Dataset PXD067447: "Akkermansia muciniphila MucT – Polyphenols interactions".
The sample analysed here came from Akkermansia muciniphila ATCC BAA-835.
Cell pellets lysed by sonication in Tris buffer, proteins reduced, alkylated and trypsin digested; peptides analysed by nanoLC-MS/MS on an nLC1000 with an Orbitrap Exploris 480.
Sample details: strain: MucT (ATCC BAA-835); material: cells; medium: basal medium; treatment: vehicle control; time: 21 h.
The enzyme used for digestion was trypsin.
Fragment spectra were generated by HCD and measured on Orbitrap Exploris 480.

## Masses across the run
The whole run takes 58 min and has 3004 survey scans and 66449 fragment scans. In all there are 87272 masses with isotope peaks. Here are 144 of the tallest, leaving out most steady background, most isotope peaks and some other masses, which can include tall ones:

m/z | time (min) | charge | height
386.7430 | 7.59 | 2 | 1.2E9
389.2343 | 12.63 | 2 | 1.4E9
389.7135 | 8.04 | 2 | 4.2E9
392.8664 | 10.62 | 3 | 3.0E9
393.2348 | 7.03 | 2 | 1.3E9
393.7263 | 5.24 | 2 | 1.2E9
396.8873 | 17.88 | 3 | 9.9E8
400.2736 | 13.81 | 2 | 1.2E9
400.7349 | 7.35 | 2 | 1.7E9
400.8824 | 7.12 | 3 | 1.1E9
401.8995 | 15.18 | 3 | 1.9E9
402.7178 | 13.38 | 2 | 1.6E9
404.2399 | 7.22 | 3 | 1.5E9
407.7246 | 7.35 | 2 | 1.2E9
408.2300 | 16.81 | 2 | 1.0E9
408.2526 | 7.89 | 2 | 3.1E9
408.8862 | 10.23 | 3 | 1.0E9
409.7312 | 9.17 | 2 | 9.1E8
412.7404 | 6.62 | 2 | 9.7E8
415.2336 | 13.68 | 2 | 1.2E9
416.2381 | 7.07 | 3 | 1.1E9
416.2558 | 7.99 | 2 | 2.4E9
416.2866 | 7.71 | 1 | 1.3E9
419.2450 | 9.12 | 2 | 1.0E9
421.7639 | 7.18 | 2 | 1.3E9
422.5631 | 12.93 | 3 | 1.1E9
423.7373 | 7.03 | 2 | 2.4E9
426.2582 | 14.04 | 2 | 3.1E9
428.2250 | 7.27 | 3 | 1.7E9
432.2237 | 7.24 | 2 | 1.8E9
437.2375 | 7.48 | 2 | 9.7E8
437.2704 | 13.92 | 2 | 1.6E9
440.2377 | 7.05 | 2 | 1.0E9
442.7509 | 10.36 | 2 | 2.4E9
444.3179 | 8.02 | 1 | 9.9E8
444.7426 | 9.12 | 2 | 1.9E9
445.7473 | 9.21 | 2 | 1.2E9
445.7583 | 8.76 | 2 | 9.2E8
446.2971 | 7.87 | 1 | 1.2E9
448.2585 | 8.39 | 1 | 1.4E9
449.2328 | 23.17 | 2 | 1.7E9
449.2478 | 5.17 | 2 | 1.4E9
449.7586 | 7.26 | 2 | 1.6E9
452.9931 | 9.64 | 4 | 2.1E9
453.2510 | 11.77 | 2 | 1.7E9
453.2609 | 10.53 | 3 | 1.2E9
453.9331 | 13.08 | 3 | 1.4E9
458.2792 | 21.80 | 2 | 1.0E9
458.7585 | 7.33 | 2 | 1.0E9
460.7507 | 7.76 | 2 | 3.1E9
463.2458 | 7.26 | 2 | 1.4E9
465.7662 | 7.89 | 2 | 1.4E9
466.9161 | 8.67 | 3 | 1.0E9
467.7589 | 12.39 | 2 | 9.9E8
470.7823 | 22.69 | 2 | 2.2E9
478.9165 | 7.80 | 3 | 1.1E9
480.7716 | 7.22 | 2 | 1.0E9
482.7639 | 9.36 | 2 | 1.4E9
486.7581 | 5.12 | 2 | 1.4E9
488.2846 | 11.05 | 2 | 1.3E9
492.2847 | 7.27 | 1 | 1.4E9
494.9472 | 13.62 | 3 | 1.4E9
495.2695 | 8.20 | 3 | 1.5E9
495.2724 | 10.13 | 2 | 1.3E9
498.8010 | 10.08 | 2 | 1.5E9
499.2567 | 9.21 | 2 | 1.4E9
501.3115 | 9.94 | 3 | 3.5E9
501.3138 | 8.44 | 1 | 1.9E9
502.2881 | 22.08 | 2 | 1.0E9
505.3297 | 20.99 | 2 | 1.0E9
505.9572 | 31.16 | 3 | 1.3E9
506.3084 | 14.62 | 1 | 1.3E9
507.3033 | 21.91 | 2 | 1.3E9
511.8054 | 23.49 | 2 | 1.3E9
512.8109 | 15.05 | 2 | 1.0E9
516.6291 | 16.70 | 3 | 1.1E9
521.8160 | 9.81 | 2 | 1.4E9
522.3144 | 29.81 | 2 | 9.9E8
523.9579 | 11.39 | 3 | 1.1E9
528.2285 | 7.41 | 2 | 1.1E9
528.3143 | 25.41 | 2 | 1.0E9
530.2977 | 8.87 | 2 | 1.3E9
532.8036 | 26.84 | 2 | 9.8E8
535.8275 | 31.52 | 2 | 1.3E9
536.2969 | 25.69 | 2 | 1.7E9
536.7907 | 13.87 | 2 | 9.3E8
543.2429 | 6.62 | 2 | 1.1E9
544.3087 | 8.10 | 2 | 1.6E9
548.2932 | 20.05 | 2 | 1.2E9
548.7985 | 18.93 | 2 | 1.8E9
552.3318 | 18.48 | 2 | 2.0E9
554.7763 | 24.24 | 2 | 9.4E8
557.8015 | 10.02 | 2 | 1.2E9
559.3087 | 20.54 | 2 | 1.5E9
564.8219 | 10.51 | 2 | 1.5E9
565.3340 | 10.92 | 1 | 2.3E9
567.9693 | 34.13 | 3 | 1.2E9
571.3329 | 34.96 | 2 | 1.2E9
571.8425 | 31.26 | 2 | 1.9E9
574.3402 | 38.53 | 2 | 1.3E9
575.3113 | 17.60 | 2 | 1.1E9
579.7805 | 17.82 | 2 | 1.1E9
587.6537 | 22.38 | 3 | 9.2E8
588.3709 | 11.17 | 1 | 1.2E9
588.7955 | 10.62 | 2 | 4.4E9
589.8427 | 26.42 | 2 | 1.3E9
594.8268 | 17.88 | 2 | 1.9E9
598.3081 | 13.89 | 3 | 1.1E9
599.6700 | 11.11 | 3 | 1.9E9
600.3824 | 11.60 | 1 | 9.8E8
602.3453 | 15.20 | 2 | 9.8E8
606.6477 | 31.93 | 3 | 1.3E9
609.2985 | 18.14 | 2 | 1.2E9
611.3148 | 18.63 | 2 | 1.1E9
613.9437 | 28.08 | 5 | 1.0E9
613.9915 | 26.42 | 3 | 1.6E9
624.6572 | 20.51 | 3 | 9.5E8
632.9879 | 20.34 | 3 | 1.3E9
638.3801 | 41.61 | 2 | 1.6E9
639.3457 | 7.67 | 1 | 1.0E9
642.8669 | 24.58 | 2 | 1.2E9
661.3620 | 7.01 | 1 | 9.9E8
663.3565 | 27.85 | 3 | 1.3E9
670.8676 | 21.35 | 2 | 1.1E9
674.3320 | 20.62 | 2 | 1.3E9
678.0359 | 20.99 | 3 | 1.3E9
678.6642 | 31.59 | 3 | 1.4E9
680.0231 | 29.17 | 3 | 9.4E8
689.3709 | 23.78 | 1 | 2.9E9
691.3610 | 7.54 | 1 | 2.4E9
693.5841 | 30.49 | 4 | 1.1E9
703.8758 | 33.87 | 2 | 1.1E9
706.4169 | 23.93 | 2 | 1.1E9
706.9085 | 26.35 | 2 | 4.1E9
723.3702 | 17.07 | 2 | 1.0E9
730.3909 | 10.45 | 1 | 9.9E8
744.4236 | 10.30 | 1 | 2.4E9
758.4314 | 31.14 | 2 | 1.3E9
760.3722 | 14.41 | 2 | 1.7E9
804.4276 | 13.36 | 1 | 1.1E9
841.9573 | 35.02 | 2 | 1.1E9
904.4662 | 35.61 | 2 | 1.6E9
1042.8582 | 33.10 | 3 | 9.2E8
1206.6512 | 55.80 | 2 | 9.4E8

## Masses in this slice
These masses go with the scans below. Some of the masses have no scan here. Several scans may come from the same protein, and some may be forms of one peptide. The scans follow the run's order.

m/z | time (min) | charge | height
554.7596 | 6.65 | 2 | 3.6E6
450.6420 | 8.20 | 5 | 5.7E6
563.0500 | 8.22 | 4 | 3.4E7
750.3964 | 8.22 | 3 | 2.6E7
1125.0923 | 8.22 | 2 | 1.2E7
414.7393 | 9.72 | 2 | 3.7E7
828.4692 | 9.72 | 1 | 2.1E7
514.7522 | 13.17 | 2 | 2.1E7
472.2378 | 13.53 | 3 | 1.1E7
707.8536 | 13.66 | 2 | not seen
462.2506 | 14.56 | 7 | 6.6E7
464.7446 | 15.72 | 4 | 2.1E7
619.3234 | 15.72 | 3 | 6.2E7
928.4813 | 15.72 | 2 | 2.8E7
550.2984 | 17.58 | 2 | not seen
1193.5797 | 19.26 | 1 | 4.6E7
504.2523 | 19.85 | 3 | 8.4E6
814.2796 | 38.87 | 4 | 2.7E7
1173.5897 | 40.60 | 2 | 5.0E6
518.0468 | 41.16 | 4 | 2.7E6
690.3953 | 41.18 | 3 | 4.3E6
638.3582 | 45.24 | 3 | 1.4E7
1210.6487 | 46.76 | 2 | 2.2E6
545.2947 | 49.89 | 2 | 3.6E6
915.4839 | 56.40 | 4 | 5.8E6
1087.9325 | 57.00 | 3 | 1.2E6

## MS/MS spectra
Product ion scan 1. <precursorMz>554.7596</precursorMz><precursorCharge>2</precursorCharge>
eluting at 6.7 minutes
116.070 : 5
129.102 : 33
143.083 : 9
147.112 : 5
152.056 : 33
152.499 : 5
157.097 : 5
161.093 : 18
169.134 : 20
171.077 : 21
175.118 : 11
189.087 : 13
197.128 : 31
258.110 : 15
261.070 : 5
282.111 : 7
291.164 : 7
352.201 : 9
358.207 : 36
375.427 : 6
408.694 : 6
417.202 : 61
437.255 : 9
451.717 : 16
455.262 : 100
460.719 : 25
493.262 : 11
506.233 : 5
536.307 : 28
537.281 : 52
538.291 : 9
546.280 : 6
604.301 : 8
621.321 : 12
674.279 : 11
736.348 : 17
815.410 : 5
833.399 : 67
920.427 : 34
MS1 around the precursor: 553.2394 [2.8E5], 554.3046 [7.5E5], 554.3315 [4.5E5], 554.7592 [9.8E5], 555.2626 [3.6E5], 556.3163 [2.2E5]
Ion assignments:
833.40 → y(8)+
417.20 → y(8)++
920.43 → y(9)+
129.10 → y(1)-H2O+
460.72 → y(9)++
171.08 → b(2)-H2O+
161.09 → a(2)+
736.35 → y(7)+
451.72 → y(9)-H2O++
258.11 → b(3)-H2O+
189.09 → b(2)+
621.32 → y(6)+
493.26 → y(5)+
604.30 → y(6)-NH3+
291.16 → y(3)+
408.69 → y(8)-NH3++
147.11 → y(1)+
Top hit: TSSPDQTTSGK
Assignment confidence: 0.99
Not ruled out: none
From: Dihydrolipoyllysine-residue succinyltransferase (Amuc_1692, B2UM66)

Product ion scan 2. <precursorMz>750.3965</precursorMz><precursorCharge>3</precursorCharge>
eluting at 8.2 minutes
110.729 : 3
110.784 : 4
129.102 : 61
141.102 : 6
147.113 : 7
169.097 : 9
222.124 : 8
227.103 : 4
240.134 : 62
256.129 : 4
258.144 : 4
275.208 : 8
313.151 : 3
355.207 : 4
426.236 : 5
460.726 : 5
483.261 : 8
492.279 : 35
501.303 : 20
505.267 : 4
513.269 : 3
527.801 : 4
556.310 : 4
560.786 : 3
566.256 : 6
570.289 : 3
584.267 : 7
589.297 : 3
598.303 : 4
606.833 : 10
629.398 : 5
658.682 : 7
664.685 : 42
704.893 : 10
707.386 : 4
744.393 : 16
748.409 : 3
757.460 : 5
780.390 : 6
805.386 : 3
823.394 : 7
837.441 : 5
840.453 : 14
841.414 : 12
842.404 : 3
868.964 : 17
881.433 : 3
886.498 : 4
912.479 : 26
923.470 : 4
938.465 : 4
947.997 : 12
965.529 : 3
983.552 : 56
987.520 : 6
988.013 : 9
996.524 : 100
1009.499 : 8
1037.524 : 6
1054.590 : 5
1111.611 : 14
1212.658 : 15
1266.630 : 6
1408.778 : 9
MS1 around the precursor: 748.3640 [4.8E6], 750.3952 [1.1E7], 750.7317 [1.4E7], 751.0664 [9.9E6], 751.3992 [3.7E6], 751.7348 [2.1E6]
Ion assignments:
996.52 → y(20)++
240.13 → b(2)-H2O+
129.10 → y(1)-H2O+
983.55 → y(8)+
664.69 → y(20)+++
492.28 → y(8)++
912.48 → y(18)++
501.30 → y(4)+
868.96 → y(17)++
744.39 → precursor-H2O+++
1212.66 → y(11)+
1111.61 → y(10)+
840.45 → y(16)++
948.00 → y(19)++
704.89 → y(13)++
606.83 → y(11)++
169.10 → b(3)-H2O++
1408.78 → y(13)+
988.01 → y(20)-NH3++
275.21 → y(2)+
823.39 → b(9)-H2O+
147.11 → y(1)+
1266.63 → b(14)+
987.52 → y(20)-H2O++
1037.52 → b(11)+
629.40 → y(5)+
757.46 → y(6)+
460.73 → b(10)-H2O++
426.24 → b(4)+
1054.59 → y(9)+
923.47 → b(19)++
258.14 → b(2)+
256.13 → int PAS
556.31 → y(10)++
938.47 → b(10)+
707.39 → y(21)+++
886.50 → y(7)+
227.10 → int PE
598.30 → b(13)++
527.80 → y(9)++
589.30 → b(13)-H2O++
748.41 → y(14)++
313.15 → int PASG
570.29 → b(6)+
560.79 → b(12)-H2O++
513.27 → b(5)+
Top hit: EKPASGPSSPVTGAPEQKPEKK
Assignment confidence: 0.99
Not ruled out: none
From: Dihydrolipoyllysine-residue succinyltransferase (Amuc_1692, B2UM66)

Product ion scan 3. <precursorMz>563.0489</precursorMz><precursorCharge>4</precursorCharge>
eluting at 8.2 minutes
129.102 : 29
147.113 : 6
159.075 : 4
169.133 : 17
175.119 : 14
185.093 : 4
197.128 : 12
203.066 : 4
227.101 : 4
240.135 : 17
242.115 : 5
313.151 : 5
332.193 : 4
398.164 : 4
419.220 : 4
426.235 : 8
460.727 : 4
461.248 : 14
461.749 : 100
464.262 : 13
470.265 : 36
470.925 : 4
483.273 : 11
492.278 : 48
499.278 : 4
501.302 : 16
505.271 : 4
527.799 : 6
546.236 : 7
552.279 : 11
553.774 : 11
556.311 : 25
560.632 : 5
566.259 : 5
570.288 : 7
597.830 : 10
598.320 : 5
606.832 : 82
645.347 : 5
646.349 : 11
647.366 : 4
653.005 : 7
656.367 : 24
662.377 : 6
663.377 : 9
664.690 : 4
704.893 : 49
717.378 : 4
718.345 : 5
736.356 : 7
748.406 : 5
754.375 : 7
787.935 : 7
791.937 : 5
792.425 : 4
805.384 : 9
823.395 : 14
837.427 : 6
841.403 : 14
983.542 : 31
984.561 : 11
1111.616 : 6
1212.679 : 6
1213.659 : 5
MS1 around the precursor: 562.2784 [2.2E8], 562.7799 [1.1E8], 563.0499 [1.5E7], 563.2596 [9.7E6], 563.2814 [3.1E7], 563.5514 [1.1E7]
The same neutral mass as scan 2, at another charge and at about the same time. Shared peaks include that scan's y(8)++, y(9)++, y(10)+, y(10)++, y(11)++, y(13)++, y(14)++ and y(20)+++.
Ion assignments:
606.83 → y(11)++
704.89 → y(13)++
492.28 → y(8)++
470.27 → y(13)+++
983.54 → y(8)+
129.10 → y(1)-H2O+
556.31 → y(10)++
656.37 → y(12)++
169.13 → int PV-CO
240.14 → b(2)-H2O+
501.30 → y(4)+
823.40 → b(9)-H2O+
841.40 → b(9)+
197.13 → int PV
552.28 → b(6)-H2O+
483.27 → y(8)-H2O++
597.83 → y(11)-H2O++
426.24 → b(4)+
570.29 → b(6)+
754.38 → b(8)+
736.36 → b(8)-H2O+
527.80 → y(9)++
1111.62 → y(10)+
147.11 → y(1)+
242.12 → int SGP
598.32 → y(11)-NH3++
748.41 → y(14)++
560.63 → y(16)+++
791.94 → y(15)++
313.15 → int PASG
185.09 → int PS
647.37 → y(12)-H2O++
460.73 → b(10)-H2O++
664.69 → y(20)+++
159.08 → int AS
227.10 → int PE
499.28 → y(14)+++
Top hit: EKPASGPSSPVTGAPEQKPEKK
Assignment confidence: 0.99
Not ruled out: none
From: Dihydrolipoyllysine-residue succinyltransferase (Amuc_1692, B2UM66)

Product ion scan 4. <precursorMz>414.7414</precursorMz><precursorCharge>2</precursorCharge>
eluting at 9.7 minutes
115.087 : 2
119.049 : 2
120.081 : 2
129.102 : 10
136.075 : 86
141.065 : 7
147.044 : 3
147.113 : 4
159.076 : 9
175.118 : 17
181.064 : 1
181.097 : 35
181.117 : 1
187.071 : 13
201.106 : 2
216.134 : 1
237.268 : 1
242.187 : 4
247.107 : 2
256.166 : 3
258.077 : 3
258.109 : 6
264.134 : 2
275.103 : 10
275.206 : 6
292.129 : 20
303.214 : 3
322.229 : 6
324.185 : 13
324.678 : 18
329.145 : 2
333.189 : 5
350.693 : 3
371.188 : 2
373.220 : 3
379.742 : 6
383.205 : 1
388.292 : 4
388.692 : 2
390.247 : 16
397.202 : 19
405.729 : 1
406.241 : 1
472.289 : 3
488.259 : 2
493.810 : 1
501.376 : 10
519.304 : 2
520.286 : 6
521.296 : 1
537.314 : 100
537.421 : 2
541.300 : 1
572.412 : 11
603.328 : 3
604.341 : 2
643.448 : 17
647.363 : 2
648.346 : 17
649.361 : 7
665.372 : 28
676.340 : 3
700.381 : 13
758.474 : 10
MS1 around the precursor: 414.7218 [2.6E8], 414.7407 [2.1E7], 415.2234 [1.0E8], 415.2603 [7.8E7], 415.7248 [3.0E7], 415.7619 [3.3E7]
Ion assignments:
175.12 → y(1)+
700.38 → y(6)+
350.69 → y(6)++
472.29 → y(4)+
603.33 → y(5)+
Top hit: KPMSPLR
Assignment confidence: 0.90
Not ruled out: none
From: Dihydrolipoyllysine-residue succinyltransferase (Amuc_1692, B2UM66)
Looks chimeric with: ADAALLKK (2+, m/z 415.26): y(1)+ 147.11, b(2)+ 187.07, b(3)+ 258.11, y(2)+ 275.21, b(4)+ 329.15, y(3)+ 388.29, y(4)+ 501.38, y(5)+ 572.41, y(6)+ 643.45, y(7)+ 758.47

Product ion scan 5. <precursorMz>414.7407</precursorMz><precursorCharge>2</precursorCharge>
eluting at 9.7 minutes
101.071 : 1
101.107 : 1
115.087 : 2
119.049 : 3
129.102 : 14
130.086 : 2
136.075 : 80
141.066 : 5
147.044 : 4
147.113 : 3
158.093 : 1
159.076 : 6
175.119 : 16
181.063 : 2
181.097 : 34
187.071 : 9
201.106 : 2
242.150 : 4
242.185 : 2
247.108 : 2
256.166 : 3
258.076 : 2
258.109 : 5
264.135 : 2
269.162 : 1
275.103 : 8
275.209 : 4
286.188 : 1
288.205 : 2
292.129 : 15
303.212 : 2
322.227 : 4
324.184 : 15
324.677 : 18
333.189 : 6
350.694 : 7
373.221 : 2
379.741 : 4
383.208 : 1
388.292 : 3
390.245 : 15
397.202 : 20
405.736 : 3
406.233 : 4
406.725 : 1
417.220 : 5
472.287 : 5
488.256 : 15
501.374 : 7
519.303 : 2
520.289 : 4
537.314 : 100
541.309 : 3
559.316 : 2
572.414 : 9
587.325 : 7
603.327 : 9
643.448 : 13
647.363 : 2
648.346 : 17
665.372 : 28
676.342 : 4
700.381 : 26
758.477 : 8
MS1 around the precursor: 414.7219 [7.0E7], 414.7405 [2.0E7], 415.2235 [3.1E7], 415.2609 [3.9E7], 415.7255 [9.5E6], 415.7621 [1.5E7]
The same precursor as scan 4 and at about the same time. The peaks in common include that scan's y(1)+, y(4)+, y(5)+, y(6)+ and y(6)++.
Ion assignments:
700.38 → y(6)+
175.12 → y(1)+
603.33 → y(5)+
350.69 → y(6)++
472.29 → y(4)+
405.74 → precursor-H2O++
288.21 → y(2)+
158.09 → y(1)-NH3+
101.11 → a(1)+
Top hit: KPMSPLR
Assignment confidence: 0.90
Not ruled out: none
From: Dihydrolipoyllysine-residue succinyltransferase (Amuc_1692, B2UM66)
Looks chimeric with: ADAALLKK (2+, m/z 415.26): y(1)+ 147.11, b(2)+ 187.07, b(3)+ 258.11, y(2)+ 275.21, y(3)+ 388.29, y(4)+ 501.37, y(5)+ 572.41, y(6)+ 643.45, y(7)+ 758.48

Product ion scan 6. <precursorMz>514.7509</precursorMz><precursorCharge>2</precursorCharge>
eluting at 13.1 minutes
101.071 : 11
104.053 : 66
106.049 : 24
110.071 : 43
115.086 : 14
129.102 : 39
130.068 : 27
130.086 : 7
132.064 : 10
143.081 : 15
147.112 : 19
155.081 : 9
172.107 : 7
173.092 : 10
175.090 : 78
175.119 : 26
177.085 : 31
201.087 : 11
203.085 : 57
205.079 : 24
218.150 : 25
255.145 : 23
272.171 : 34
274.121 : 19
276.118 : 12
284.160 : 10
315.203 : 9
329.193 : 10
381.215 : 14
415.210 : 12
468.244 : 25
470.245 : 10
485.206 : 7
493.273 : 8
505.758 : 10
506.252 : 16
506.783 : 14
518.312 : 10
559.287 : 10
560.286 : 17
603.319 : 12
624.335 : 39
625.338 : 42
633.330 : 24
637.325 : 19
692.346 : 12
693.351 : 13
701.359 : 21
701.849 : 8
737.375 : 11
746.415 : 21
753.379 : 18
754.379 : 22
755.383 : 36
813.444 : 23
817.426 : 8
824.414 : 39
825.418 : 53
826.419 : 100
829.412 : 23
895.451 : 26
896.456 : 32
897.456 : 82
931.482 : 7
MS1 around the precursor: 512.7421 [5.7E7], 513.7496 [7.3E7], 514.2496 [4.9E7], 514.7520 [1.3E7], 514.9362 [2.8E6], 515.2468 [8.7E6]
Ion assignments: -
Top hit: unassigned
Some peaks fit a peptide that may have been co-isolated: MAAEGVSYAK (2+, m/z 513.75): y(1)+ 147.11, b(2)+ 203.09, y(2)+ 218.15, b(3)+ 274.12, y(3)+ 381.22, y(4)+ 468.24, y(6)+ 624.34, y(7)+ 753.38, y(8)+ 824.41, y(9)+ 895.45

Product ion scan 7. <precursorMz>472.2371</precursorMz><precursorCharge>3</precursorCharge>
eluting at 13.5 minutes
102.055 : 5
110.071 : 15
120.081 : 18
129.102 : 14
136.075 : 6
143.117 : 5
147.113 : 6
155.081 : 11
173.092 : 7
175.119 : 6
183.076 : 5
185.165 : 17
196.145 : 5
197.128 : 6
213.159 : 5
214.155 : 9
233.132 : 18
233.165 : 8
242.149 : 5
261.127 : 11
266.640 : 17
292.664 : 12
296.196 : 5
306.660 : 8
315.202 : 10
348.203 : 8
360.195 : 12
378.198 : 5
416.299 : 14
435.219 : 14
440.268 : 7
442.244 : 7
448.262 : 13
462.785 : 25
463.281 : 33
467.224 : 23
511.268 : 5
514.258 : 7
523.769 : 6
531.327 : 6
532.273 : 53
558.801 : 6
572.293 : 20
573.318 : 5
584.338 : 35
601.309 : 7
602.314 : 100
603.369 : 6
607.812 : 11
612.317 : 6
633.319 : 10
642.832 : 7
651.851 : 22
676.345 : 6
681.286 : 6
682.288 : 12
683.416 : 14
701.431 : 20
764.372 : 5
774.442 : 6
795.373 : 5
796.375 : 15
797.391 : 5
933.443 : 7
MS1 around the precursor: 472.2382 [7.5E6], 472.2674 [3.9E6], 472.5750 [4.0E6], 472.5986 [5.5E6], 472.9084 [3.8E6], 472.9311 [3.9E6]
Ion assignments:
532.27 → y(6)+
467.22 → y(9)++
572.29 → y(11)++
266.64 → y(6)++
110.07 → Imm-H
129.10 → y(1)-H2O+
435.22 → y(5)+
607.81 → y(12)++
633.32 → y(7)+
348.20 → int PLH
173.09 → a(2)+
933.44 → y(9)+
514.26 → y(6)-H2O+
601.31 → b(6)-H2O+
147.11 → y(1)+
523.77 → y(10)++
612.32 → int PLHYT
136.08 → Imm-Y
183.08 → b(2)-H2O+
511.27 → int PLHY
764.37 → b(7)-H2O+
102.06 → a(1)+
378.20 → y(4)+
Top hit: EAAPLHYTPGSSGK
Assignment confidence: 0.99
Not ruled out: none
From: Uncharacterized protein (Amuc_1936, B2UNN3)

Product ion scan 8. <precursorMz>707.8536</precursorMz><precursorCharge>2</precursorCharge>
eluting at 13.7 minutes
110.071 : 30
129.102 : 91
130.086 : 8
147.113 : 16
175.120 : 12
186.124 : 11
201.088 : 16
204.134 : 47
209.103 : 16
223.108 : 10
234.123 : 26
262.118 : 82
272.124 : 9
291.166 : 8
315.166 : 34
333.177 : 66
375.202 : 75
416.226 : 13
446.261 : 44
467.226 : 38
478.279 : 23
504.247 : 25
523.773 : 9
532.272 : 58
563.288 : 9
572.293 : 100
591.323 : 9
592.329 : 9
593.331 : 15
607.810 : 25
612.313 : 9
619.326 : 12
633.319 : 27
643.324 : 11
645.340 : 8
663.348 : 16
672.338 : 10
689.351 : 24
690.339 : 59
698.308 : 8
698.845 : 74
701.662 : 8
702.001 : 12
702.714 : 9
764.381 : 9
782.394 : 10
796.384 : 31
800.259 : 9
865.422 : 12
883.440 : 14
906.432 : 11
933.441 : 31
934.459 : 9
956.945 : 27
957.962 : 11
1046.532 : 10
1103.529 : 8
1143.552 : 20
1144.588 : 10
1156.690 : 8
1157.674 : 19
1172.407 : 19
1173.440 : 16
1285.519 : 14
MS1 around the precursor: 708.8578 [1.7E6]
The same neutral mass as scan 7, at another charge and at about the same time. Recurring here: scan 7's y(1)+, y(6)+, y(7)+, y(9)+, y(9)++, y(10)++, y(11)++ and y(12)++.
Ion assignments:
572.29 → y(11)++
129.10 → y(1)-H2O+
698.85 → precursor-H2O++
532.27 → y(6)+
204.13 → y(2)+
467.23 → y(9)++
796.38 → y(8)+
933.44 → y(9)+
110.07 → Imm-H
633.32 → y(7)+
607.81 → y(12)++
147.11 → y(1)+
201.09 → b(2)+
883.44 → b(8)+
619.33 → b(6)+
865.42 → b(8)-H2O+
643.32 → y(13)++
186.12 → y(2)-H2O+
782.39 → b(7)+
1046.53 → y(10)+
612.31 → int PLHYT
563.29 → y(11)-H2O++
764.38 → b(7)-H2O+
523.77 → y(10)++
591.32 → a(6)+
272.12 → b(3)+
130.09 → y(1)-NH3+
291.17 → y(3)+
Top hit: EAAPLHYTPGSSGK
Assignment confidence: 0.99
Not ruled out: none
From: Uncharacterized protein (Amuc_1936, B2UNN3)

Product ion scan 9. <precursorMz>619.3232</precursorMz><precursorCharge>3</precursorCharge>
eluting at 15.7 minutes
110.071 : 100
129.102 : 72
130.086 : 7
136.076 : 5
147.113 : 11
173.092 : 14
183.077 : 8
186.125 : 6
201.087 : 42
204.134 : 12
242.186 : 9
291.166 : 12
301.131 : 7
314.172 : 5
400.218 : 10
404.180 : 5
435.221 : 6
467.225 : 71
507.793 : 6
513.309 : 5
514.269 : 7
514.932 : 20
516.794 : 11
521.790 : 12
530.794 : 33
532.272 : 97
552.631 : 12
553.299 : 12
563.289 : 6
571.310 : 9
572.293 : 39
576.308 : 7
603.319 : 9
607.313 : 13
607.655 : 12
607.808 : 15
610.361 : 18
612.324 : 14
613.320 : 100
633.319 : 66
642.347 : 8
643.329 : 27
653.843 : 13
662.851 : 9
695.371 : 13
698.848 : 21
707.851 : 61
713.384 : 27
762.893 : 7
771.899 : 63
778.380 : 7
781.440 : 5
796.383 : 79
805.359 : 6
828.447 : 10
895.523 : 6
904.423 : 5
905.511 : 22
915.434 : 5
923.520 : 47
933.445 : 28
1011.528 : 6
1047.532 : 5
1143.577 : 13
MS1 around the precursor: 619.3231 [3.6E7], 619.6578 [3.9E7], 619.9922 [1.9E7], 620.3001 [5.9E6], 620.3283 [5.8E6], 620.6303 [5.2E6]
Relative to scan 8, this peptide measures about 441.26 Da heavier. Recurring here: that scan's y(6)+, y(7)+, y(8)+, y(9)+, y(9)++, y(11)++, y(12)++ and y(13)++. Shifted by that mass: that scan's b(3)+ to 713.38 (b(7)+ here).
Ion assignments:
110.07 → Imm-H
613.32 → precursor-H2O+++
532.27 → y(6)+
796.38 → y(8)+
129.10 → y(1)-H2O+
467.23 → y(9)++
633.32 → y(7)+
771.90 → y(15)++
707.85 → y(14)++
923.52 → b(9)+
201.09 → b(2)+
572.29 → y(11)++
530.79 → b(10)++
933.45 → y(9)+
713.38 → b(7)+
643.33 → y(13)++
905.51 → b(9)-H2O+
698.85 → y(14)-H2O++
514.93 → y(15)+++
607.81 → y(12)++
612.32 → b(11)++
173.09 → a(2)+
695.37 → b(7)-H2O+
1143.58 → y(11)+
653.84 → b(12)-H2O++
291.17 → y(3)+
553.30 → b(5)-H2O+
521.79 → b(10)-H2O++
552.63 → y(16)+++
204.13 → y(2)+
147.11 → y(1)+
400.22 → int KEAA
828.45 → y(16)++
662.85 → b(12)++
242.19 → int IK
571.31 → b(5)+
603.32 → b(11)-H2O++
642.35 → b(6)+
183.08 → b(2)-H2O+
778.38 → y(8)-H2O+
130.09 → y(1)-NH3+
576.31 → y(17)+++
762.89 → y(15)-H2O++
301.13 → int HY
186.13 → y(2)-H2O+
435.22 → y(5)+
895.52 → a(9)+
563.29 → y(11)-H2O++
136.08 → Imm-Y
915.43 → y(9)-H2O+
314.17 → b(3)+
Top hit: EAIKEAAPLHYTPGSSGK
Assignment confidence: 0.99
Not ruled out: none
From: Uncharacterized protein (Amuc_1936, B2UNN3)

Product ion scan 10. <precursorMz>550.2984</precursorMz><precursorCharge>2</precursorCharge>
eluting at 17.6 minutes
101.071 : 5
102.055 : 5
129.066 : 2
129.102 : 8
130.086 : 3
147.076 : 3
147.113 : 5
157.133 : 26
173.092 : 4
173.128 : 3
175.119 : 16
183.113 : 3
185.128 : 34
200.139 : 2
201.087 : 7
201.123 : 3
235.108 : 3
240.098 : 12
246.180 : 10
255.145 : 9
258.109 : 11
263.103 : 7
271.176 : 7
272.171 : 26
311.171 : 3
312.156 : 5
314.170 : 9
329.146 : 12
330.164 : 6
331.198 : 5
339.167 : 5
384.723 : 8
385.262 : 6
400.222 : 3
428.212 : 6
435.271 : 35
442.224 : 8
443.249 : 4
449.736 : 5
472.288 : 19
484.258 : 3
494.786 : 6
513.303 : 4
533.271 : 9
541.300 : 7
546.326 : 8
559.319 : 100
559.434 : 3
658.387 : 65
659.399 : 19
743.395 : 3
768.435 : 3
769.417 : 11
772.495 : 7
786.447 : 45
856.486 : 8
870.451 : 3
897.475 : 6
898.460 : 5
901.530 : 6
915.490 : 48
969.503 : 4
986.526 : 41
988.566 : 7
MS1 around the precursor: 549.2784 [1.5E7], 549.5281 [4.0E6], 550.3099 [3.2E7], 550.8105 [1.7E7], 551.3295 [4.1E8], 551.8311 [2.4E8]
Ion assignments: -
Top hit: not identified
Some peaks fit a peptide that may have been co-isolated: IAEQVSSIPR (2+, m/z 550.31): y(1)+ 175.12, b(2)+ 185.13, y(2)+ 272.17, b(3)+ 314.17, y(4)+ 472.29, b(5)+ 541.30, y(5)+ 559.32, y(6)+ 658.39, y(7)+ 786.45, y(8)+ 915.49, y(9)+ 986.53

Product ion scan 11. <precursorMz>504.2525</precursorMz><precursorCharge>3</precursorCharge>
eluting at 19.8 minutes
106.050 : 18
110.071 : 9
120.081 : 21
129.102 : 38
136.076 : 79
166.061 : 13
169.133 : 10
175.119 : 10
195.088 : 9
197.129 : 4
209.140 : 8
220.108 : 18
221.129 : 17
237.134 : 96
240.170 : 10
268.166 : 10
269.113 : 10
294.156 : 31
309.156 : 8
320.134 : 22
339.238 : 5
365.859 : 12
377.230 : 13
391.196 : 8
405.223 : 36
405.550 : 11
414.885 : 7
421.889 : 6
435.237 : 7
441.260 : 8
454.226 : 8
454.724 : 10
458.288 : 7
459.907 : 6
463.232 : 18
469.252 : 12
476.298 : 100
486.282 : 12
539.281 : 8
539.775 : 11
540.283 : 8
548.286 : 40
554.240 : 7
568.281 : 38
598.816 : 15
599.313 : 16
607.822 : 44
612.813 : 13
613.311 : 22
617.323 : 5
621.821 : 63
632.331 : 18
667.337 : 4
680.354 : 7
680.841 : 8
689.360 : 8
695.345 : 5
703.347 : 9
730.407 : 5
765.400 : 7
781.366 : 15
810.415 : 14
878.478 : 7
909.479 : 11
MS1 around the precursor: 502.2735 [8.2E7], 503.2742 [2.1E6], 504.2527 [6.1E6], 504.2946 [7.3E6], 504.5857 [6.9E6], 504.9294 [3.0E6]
Ion assignments:
136.08 → Imm-Y
621.82 → b(10)++
548.29 → b(9)++
568.28 → y(5)-H2O+
613.31 → b(10)-NH3++
120.08 → Imm-F
106.05 → y(1)+
463.23 → b(7)++
612.81 → b(10)-H2O++
539.78 → b(9)-NH3++
454.72 → b(7)-NH3++
269.11 → y(2)+
703.35 → b(11)++
454.23 → b(7)-H2O++
539.28 → b(9)-H2O++
Top hit: RRDREPDIGFYS
Assignment confidence: 0.90
Not ruled out: none
From: Uncharacterized protein (Amuc_1936, B2UNN3)

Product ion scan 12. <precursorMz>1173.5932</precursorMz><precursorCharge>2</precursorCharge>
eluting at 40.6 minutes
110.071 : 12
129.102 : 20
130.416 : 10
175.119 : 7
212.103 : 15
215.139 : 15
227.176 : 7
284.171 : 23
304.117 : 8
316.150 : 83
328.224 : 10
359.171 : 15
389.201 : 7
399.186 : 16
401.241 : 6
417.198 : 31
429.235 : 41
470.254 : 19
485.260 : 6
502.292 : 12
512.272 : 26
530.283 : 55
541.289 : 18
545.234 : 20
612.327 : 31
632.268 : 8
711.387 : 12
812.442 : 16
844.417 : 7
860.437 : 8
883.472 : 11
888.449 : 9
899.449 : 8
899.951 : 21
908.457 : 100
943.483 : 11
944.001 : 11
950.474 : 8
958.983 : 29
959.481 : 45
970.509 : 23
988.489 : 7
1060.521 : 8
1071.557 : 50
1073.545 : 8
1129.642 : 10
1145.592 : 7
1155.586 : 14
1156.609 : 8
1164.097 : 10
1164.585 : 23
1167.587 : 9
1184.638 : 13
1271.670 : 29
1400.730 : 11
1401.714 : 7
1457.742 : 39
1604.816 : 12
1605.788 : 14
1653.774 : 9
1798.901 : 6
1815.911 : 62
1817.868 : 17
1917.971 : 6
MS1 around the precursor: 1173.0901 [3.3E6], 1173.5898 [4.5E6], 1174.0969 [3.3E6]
Ion assignments:
908.46 → y(17)++
316.15 → b(3)+
1815.91 → y(17)+
530.28 → b(5)+
1071.56 → y(10)+
959.48 → y(18)++ M+1
429.24 → b(4)+
1457.74 → y(14)+
612.33 → y(5)+
1271.67 → y(12)+
958.98 → y(18)++
512.27 → b(5)-H2O+
284.17 → y(2)+
970.51 → y(9)+
1164.59 → precursor-NH3++
899.95 → y(17)-NH3++
545.23 → int PNFGE
129.10 → y(1)-H2O+
470.25 → y(3)+
541.29 → y(4)+
812.44 → y(7)+
215.14 → int LT
212.10 → int PN
359.17 → int PNF
1184.64 → y(11)+
1604.82 → y(15)+
711.39 → y(6)+
110.07 → Imm-H
883.47 → y(8)+
1400.73 → y(13)+
1164.10 → precursor-H2O++
328.22 → int ILT
888.45 → b(8)+
632.27 → int PNFGES
950.47 → y(18)-NH3++
899.45 → y(17)-H2O++
389.20 → int SITS
227.18 → int IL
1798.90 → y(17)-NH3+
401.24 → a(4)+
Top hit: SDILTPNFGESITSATVAAWHK with an M+1 precursor
Assignment confidence: 0.99
Not ruled out: none
From: Dihydrolipoyllysine-residue succinyltransferase (Amuc_1692, B2UM66)

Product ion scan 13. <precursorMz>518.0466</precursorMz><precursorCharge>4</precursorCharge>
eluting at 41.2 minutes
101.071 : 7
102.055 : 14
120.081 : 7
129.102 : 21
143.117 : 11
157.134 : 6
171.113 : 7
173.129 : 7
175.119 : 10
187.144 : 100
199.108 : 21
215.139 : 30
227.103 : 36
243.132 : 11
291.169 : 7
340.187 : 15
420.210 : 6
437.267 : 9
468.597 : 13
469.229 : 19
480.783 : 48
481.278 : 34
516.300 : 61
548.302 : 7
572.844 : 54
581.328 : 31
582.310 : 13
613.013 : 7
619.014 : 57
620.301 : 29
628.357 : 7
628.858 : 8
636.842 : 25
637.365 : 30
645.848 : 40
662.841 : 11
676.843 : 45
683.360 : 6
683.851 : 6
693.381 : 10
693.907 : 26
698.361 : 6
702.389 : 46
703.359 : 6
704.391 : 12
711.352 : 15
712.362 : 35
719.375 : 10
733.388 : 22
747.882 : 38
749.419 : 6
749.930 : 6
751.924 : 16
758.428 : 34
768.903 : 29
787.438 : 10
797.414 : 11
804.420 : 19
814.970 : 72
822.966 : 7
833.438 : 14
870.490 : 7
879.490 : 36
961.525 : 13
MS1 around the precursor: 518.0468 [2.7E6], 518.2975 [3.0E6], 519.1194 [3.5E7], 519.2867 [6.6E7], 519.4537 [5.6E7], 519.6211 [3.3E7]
Ion assignments:
187.14 → a(2)+
814.97 → y(14)++
516.30 → y(9)++
619.01 → y(16)+++
572.84 → y(10)++
480.78 → y(8)++
227.10 → int PE
879.49 → y(15)++
758.43 → y(13)++
637.37 → y(11)++
215.14 → b(2)+
693.91 → y(12)++
199.11 → int PE-CO
469.23 → int PELE
340.19 → int LPE
711.35 → int PELELE
102.06 → Imm-E
582.31 → int PELEL
243.13 → int EL
175.12 → y(1)+
437.27 → y(7)++
628.86 → y(11)-H2O++ M+1
628.36 → y(11)-H2O++
870.49 → y(15)-H2O++
683.36 → b(6)+
749.42 → y(13)-H2O++
Top hit: TLPELELELASLTEKARR
Assignment confidence: 0.99
Not ruled out: none
From: Dihydrolipoyllysine-residue succinyltransferase (Amuc_1692, B2UM66)

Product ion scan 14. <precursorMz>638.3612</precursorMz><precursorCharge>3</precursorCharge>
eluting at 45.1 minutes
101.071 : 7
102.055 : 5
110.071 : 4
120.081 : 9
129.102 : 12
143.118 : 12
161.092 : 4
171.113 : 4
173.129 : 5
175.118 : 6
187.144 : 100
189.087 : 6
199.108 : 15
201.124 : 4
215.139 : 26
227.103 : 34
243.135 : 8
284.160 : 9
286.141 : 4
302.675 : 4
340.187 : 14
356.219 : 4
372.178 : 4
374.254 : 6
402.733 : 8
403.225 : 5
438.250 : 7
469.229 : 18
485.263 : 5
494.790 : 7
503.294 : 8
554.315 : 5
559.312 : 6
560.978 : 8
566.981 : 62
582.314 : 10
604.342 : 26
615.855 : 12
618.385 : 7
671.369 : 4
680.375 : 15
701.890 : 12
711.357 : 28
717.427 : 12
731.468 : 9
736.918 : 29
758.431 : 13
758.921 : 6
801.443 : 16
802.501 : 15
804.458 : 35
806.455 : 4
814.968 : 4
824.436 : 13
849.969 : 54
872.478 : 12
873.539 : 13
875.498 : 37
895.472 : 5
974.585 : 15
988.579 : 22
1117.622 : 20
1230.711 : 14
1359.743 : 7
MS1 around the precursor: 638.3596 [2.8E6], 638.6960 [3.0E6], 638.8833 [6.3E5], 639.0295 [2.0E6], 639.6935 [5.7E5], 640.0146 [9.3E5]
Relative to scan 13, the neutral mass is about 156.10 Da lighter. Shared peaks include scan 13's b(2)+ and y(1)+. Moved by the same mass, divided by the ion's charge: that scan's y(8)++ to 402.73 (y(7)++ here), y(9)++ to 438.25 (y(8)++ here), y(10)++ to 494.79 (y(9)++ here), y(11)++ to 559.31 (y(10)++ here), y(12)++ to 615.86 (y(11)++ here).
Ion assignments:
187.14 → a(2)+
566.98 → y(15)+++
849.97 → y(15)++
875.50 → y(8)+
804.46 → y(7)+
227.10 → int PE
736.92 → y(13)++
711.36 → int PELELE
215.14 → b(2)+
604.34 → y(5)+
988.58 → y(9)+
1117.62 → y(10)+
469.23 → int PELE
801.44 → y(14)++
199.11 → int PE-CO
680.38 → y(12)++
340.19 → int LPE
1230.71 → y(11)+
717.43 → y(6)+
615.86 → y(11)++
582.31 → int PELEL
243.14 → int EL
402.73 → y(7)++
503.29 → y(4)+
494.79 → y(9)++
1359.74 → y(12)+
438.25 → y(8)++
175.12 → y(1)+
374.25 → y(3)+
559.31 → y(10)++
485.26 → int ELEL
102.06 → Imm-E
554.32 → b(5)+
173.13 → int SL-CO
356.22 → int LEL
201.12 → int SL
671.37 → y(12)-H2O++
372.18 → int ELE
302.68 → y(5)++
Top hit: TLPELELELASLTEKAR
Assignment confidence: 0.99
Not ruled out: none
From: Dihydrolipoyllysine-residue succinyltransferase (Amuc_1692, B2UM66)

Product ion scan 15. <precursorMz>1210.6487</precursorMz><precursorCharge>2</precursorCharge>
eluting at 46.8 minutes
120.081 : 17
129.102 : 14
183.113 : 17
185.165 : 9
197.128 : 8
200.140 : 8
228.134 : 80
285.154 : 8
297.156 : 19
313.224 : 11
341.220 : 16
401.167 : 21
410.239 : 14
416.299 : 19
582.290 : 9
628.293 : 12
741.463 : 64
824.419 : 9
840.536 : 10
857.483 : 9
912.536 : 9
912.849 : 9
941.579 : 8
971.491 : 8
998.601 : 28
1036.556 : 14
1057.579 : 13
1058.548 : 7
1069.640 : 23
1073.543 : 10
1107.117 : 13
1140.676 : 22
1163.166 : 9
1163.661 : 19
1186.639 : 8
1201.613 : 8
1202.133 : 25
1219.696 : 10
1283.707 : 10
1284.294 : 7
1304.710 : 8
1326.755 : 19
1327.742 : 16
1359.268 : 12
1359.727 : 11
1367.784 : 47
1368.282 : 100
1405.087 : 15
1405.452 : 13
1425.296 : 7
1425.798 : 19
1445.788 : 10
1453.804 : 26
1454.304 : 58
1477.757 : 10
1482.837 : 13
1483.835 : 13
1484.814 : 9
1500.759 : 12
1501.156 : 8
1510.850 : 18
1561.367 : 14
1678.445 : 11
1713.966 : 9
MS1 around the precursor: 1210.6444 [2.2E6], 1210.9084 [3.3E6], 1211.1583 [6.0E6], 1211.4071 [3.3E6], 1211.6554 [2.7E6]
Ion assignments: -
Top hit: not identified

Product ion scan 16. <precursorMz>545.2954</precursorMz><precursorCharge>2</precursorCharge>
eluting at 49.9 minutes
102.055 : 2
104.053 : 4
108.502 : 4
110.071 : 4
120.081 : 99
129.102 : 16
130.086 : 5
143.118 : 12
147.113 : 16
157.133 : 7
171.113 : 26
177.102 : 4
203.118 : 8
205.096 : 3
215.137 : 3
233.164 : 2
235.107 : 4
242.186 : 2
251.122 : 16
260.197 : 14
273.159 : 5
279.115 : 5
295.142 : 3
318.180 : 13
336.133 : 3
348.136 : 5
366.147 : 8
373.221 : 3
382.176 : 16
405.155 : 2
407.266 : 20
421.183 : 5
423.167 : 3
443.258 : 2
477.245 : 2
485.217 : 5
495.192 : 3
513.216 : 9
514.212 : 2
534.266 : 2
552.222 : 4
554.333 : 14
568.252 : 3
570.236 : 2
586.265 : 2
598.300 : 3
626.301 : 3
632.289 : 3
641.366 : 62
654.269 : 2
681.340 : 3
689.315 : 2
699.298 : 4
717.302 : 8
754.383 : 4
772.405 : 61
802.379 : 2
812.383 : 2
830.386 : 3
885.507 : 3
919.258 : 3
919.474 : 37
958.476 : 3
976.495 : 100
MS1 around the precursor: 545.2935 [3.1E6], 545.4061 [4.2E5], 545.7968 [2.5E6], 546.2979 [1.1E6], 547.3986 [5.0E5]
Ion assignments:
976.50 → y(8)+
120.08 → Imm-F
641.37 → y(5)+
772.41 → y(6)+
919.47 → y(7)+
171.11 → b(2)+
407.27 → y(3)+
382.18 → int SFF
251.12 → int FM-CO
129.10 → y(1)-H2O+
147.11 → y(1)+
554.33 → y(4)+
260.20 → y(2)+
318.18 → b(3)+
143.12 → a(2)+
513.22 → int FMSF
366.15 → int FMS
130.09 → y(1)-NH3+
348.14 → int FMS-H2O
279.12 → int FM
177.10 → int GF-CO
235.11 → int SF
104.05 → Imm-M
830.39 → b(7)+
295.14 → int FF
205.10 → int GF
423.17 → int GFMS
958.48 → y(8)-H2O+
242.19 → y(2)-H2O+
812.38 → b(7)-H2O+
Top hit: LGFMSFFIK
Assignment confidence: 0.99
Not ruled out: none
From: Dihydrolipoyllysine-residue succinyltransferase (Amuc_1692, B2UM66)

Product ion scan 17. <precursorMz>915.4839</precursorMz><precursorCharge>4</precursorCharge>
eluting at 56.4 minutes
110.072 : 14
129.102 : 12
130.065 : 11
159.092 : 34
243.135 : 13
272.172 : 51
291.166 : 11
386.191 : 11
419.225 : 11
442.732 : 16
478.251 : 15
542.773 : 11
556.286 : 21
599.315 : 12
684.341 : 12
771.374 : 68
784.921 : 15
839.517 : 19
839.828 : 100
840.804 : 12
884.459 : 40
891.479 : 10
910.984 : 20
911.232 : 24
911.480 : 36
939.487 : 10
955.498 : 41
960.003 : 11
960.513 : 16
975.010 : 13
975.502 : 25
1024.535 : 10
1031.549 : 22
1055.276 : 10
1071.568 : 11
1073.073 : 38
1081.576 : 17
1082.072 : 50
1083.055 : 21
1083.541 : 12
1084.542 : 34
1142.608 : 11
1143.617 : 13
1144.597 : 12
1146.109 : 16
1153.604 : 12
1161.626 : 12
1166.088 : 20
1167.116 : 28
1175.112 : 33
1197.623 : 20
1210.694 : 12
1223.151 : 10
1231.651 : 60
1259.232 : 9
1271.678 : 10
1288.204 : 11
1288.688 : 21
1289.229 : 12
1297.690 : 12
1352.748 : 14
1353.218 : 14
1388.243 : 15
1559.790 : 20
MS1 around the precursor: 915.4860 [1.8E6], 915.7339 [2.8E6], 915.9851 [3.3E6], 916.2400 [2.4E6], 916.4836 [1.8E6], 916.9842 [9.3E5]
Ion assignments:
771.37 → y(7)+
1231.65 → b(21)++
1082.07 → b(19)++
955.50 → y(9)+
884.46 → y(8)+
1073.07 → b(19)-H2O++
911.48 → precursor-NH3++++ M+1
159.09 → Imm-W
1084.54 → y(10)+
1175.11 → b(20)++
911.23 → precursor-NH3++++
1031.55 → b(18)++
556.29 → y(5)+
910.98 → precursor-H2O++++
1197.62 → y(11)+
960.51 → y(17)++ M+1
442.73 → y(8)++
1388.24 → b(24)++
478.25 → y(9)++
110.07 → Imm-H
243.14 → int LE
975.01 → b(17)++
1143.62 → y(30)+++
599.32 → y(11)++
684.34 → y(6)+
129.10 → y(1)-H2O+
291.17 → y(3)+
1142.61 → b(10)+
419.23 → y(4)+
386.19 → y(7)++
542.77 → y(10)++
960.00 → y(17)++
1288.20 → b(22)++
891.48 → y(16)++
939.49 → b(16)++
1223.15 → b(21)-NH3++
1024.54 → y(18)++
Top hit: ETSLIRDVLDNLELEHALTWLLEAISQHQSGK
Assignment confidence: 0.99
Not ruled out: none
From: Uncharacterized protein (Amuc_1936, B2UNN3)

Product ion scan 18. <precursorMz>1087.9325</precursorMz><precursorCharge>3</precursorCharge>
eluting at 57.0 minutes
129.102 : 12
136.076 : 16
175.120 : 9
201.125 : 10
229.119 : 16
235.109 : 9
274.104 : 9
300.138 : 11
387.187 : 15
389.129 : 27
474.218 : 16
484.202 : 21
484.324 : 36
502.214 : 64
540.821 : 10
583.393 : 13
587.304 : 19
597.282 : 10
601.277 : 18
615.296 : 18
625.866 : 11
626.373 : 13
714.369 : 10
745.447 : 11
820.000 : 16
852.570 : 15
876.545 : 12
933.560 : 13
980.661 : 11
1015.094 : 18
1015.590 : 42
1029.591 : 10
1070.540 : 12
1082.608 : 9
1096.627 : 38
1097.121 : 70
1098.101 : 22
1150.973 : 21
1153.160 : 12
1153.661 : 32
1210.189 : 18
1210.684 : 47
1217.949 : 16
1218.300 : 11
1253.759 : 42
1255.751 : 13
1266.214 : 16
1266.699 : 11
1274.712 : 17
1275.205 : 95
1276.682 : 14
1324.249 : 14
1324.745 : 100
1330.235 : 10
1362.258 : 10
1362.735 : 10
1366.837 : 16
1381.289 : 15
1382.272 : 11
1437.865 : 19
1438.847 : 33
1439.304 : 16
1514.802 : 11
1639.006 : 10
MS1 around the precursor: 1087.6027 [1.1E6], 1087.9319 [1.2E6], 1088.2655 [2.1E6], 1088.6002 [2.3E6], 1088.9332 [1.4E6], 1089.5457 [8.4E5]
Ion assignments:
1097.12 → y(20)++ M+1
502.21 → b(5)+
1210.68 → y(22)++ M+1
1015.59 → y(19)++ M+1
1253.76 → y(12)+
1096.63 → y(20)++
484.32 → y(4)+
1153.66 → y(21)++ M+1
389.13 → int DGTD
484.20 → b(5)-H2O+
587.30 → a(6)+
1437.87 → y(14)+
1015.09 → y(19)++
615.30 → b(6)+
1210.19 → y(22)++
1274.71 → y(23)++
474.22 → a(5)+
136.08 → Imm-Y
1266.21 → y(23)-NH3++
1366.84 → y(13)+
229.12 → b(2)+
852.57 → y(8)+
387.19 → b(4)+
1324.25 → y(24)++
583.39 → y(5)+
933.56 → y(18)++
1153.16 → y(21)++
1070.54 → b(10)+
980.66 → y(9)+
201.13 → a(2)+
714.37 → b(7)+
597.28 → b(6)-H2O+
175.12 → y(1)+
274.10 → int DGT
Top hit: IDGTDIVENLYYDISIAIGTDKGLVVPVLR
Assignment confidence: 0.90
Not ruled out: none
From: Dihydrolipoyllysine-residue succinyltransferase (Amuc_1692, B2UM66)

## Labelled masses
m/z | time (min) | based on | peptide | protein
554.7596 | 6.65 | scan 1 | TSSPDQTTSGK | Dihydrolipoyllysine-residue succinyltransferase (B2UM66)
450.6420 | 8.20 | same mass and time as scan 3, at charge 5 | EKPASGPSSPVTGAPEQKPEKK | Dihydrolipoyllysine-residue succinyltransferase (B2UM66)
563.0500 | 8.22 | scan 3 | EKPASGPSSPVTGAPEQKPEKK | Dihydrolipoyllysine-residue succinyltransferase (B2UM66)
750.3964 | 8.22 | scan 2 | EKPASGPSSPVTGAPEQKPEKK | Dihydrolipoyllysine-residue succinyltransferase (B2UM66)
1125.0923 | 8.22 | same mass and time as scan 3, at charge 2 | EKPASGPSSPVTGAPEQKPEKK | Dihydrolipoyllysine-residue succinyltransferase (B2UM66)
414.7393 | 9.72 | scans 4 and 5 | KPMSPLR | Dihydrolipoyllysine-residue succinyltransferase (B2UM66)
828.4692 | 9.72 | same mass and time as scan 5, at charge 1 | KPMSPLR | Dihydrolipoyllysine-residue succinyltransferase (B2UM66)
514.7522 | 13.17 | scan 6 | no label | -
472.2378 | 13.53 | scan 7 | EAAPLHYTPGSSGK | Uncharacterized protein (B2UNN3)
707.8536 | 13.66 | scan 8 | EAAPLHYTPGSSGK | Uncharacterized protein (B2UNN3)
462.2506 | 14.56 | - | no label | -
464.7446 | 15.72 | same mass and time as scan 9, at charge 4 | EAIKEAAPLHYTPGSSGK | Uncharacterized protein (B2UNN3)
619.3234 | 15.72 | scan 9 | EAIKEAAPLHYTPGSSGK | Uncharacterized protein (B2UNN3)
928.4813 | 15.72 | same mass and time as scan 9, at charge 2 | EAIKEAAPLHYTPGSSGK | Uncharacterized protein (B2UNN3)
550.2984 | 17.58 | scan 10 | no label | -
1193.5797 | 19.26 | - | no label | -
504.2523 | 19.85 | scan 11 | RRDREPDIGFYS | Uncharacterized protein (B2UNN3)
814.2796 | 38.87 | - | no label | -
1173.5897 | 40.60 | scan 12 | SDILTPNFGESITSATVAAWHK with an M+1 precursor | Dihydrolipoyllysine-residue succinyltransferase (B2UM66)
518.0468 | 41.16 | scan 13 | TLPELELELASLTEKARR | Dihydrolipoyllysine-residue succinyltransferase (B2UM66)
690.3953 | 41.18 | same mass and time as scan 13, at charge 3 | TLPELELELASLTEKARR | Dihydrolipoyllysine-residue succinyltransferase (B2UM66)
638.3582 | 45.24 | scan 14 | TLPELELELASLTEKAR | Dihydrolipoyllysine-residue succinyltransferase (B2UM66)
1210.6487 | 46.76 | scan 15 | no label | -
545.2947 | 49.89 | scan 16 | LGFMSFFIK | Dihydrolipoyllysine-residue succinyltransferase (B2UM66)
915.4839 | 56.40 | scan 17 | ETSLIRDVLDNLELEHALTWLLEAISQHQSGK | Uncharacterized protein (B2UNN3)
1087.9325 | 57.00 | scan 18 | IDGTDIVENLYYDISIAIGTDKGLVVPVLR | Dihydrolipoyllysine-residue succinyltransferase (B2UM66)

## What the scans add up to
- Scans 1, 2, 3, 4, 5, 12, 13, 14, 16 and 18: 8 peptides of Dihydrolipoyllysine-residue succinyltransferase (Amuc_1692, B2UM66). These scans cover residues 2-23, 93-125, 140-146, 193-201, 217-246 and 252-269 of its 363 residues.
- Scans 7, 8, 9, 11 and 17: 4 peptides of Uncharacterized protein (Amuc_1936, B2UNN3). These scans cover residues 18-49, 101-118 and 132-143 of its 143 residues.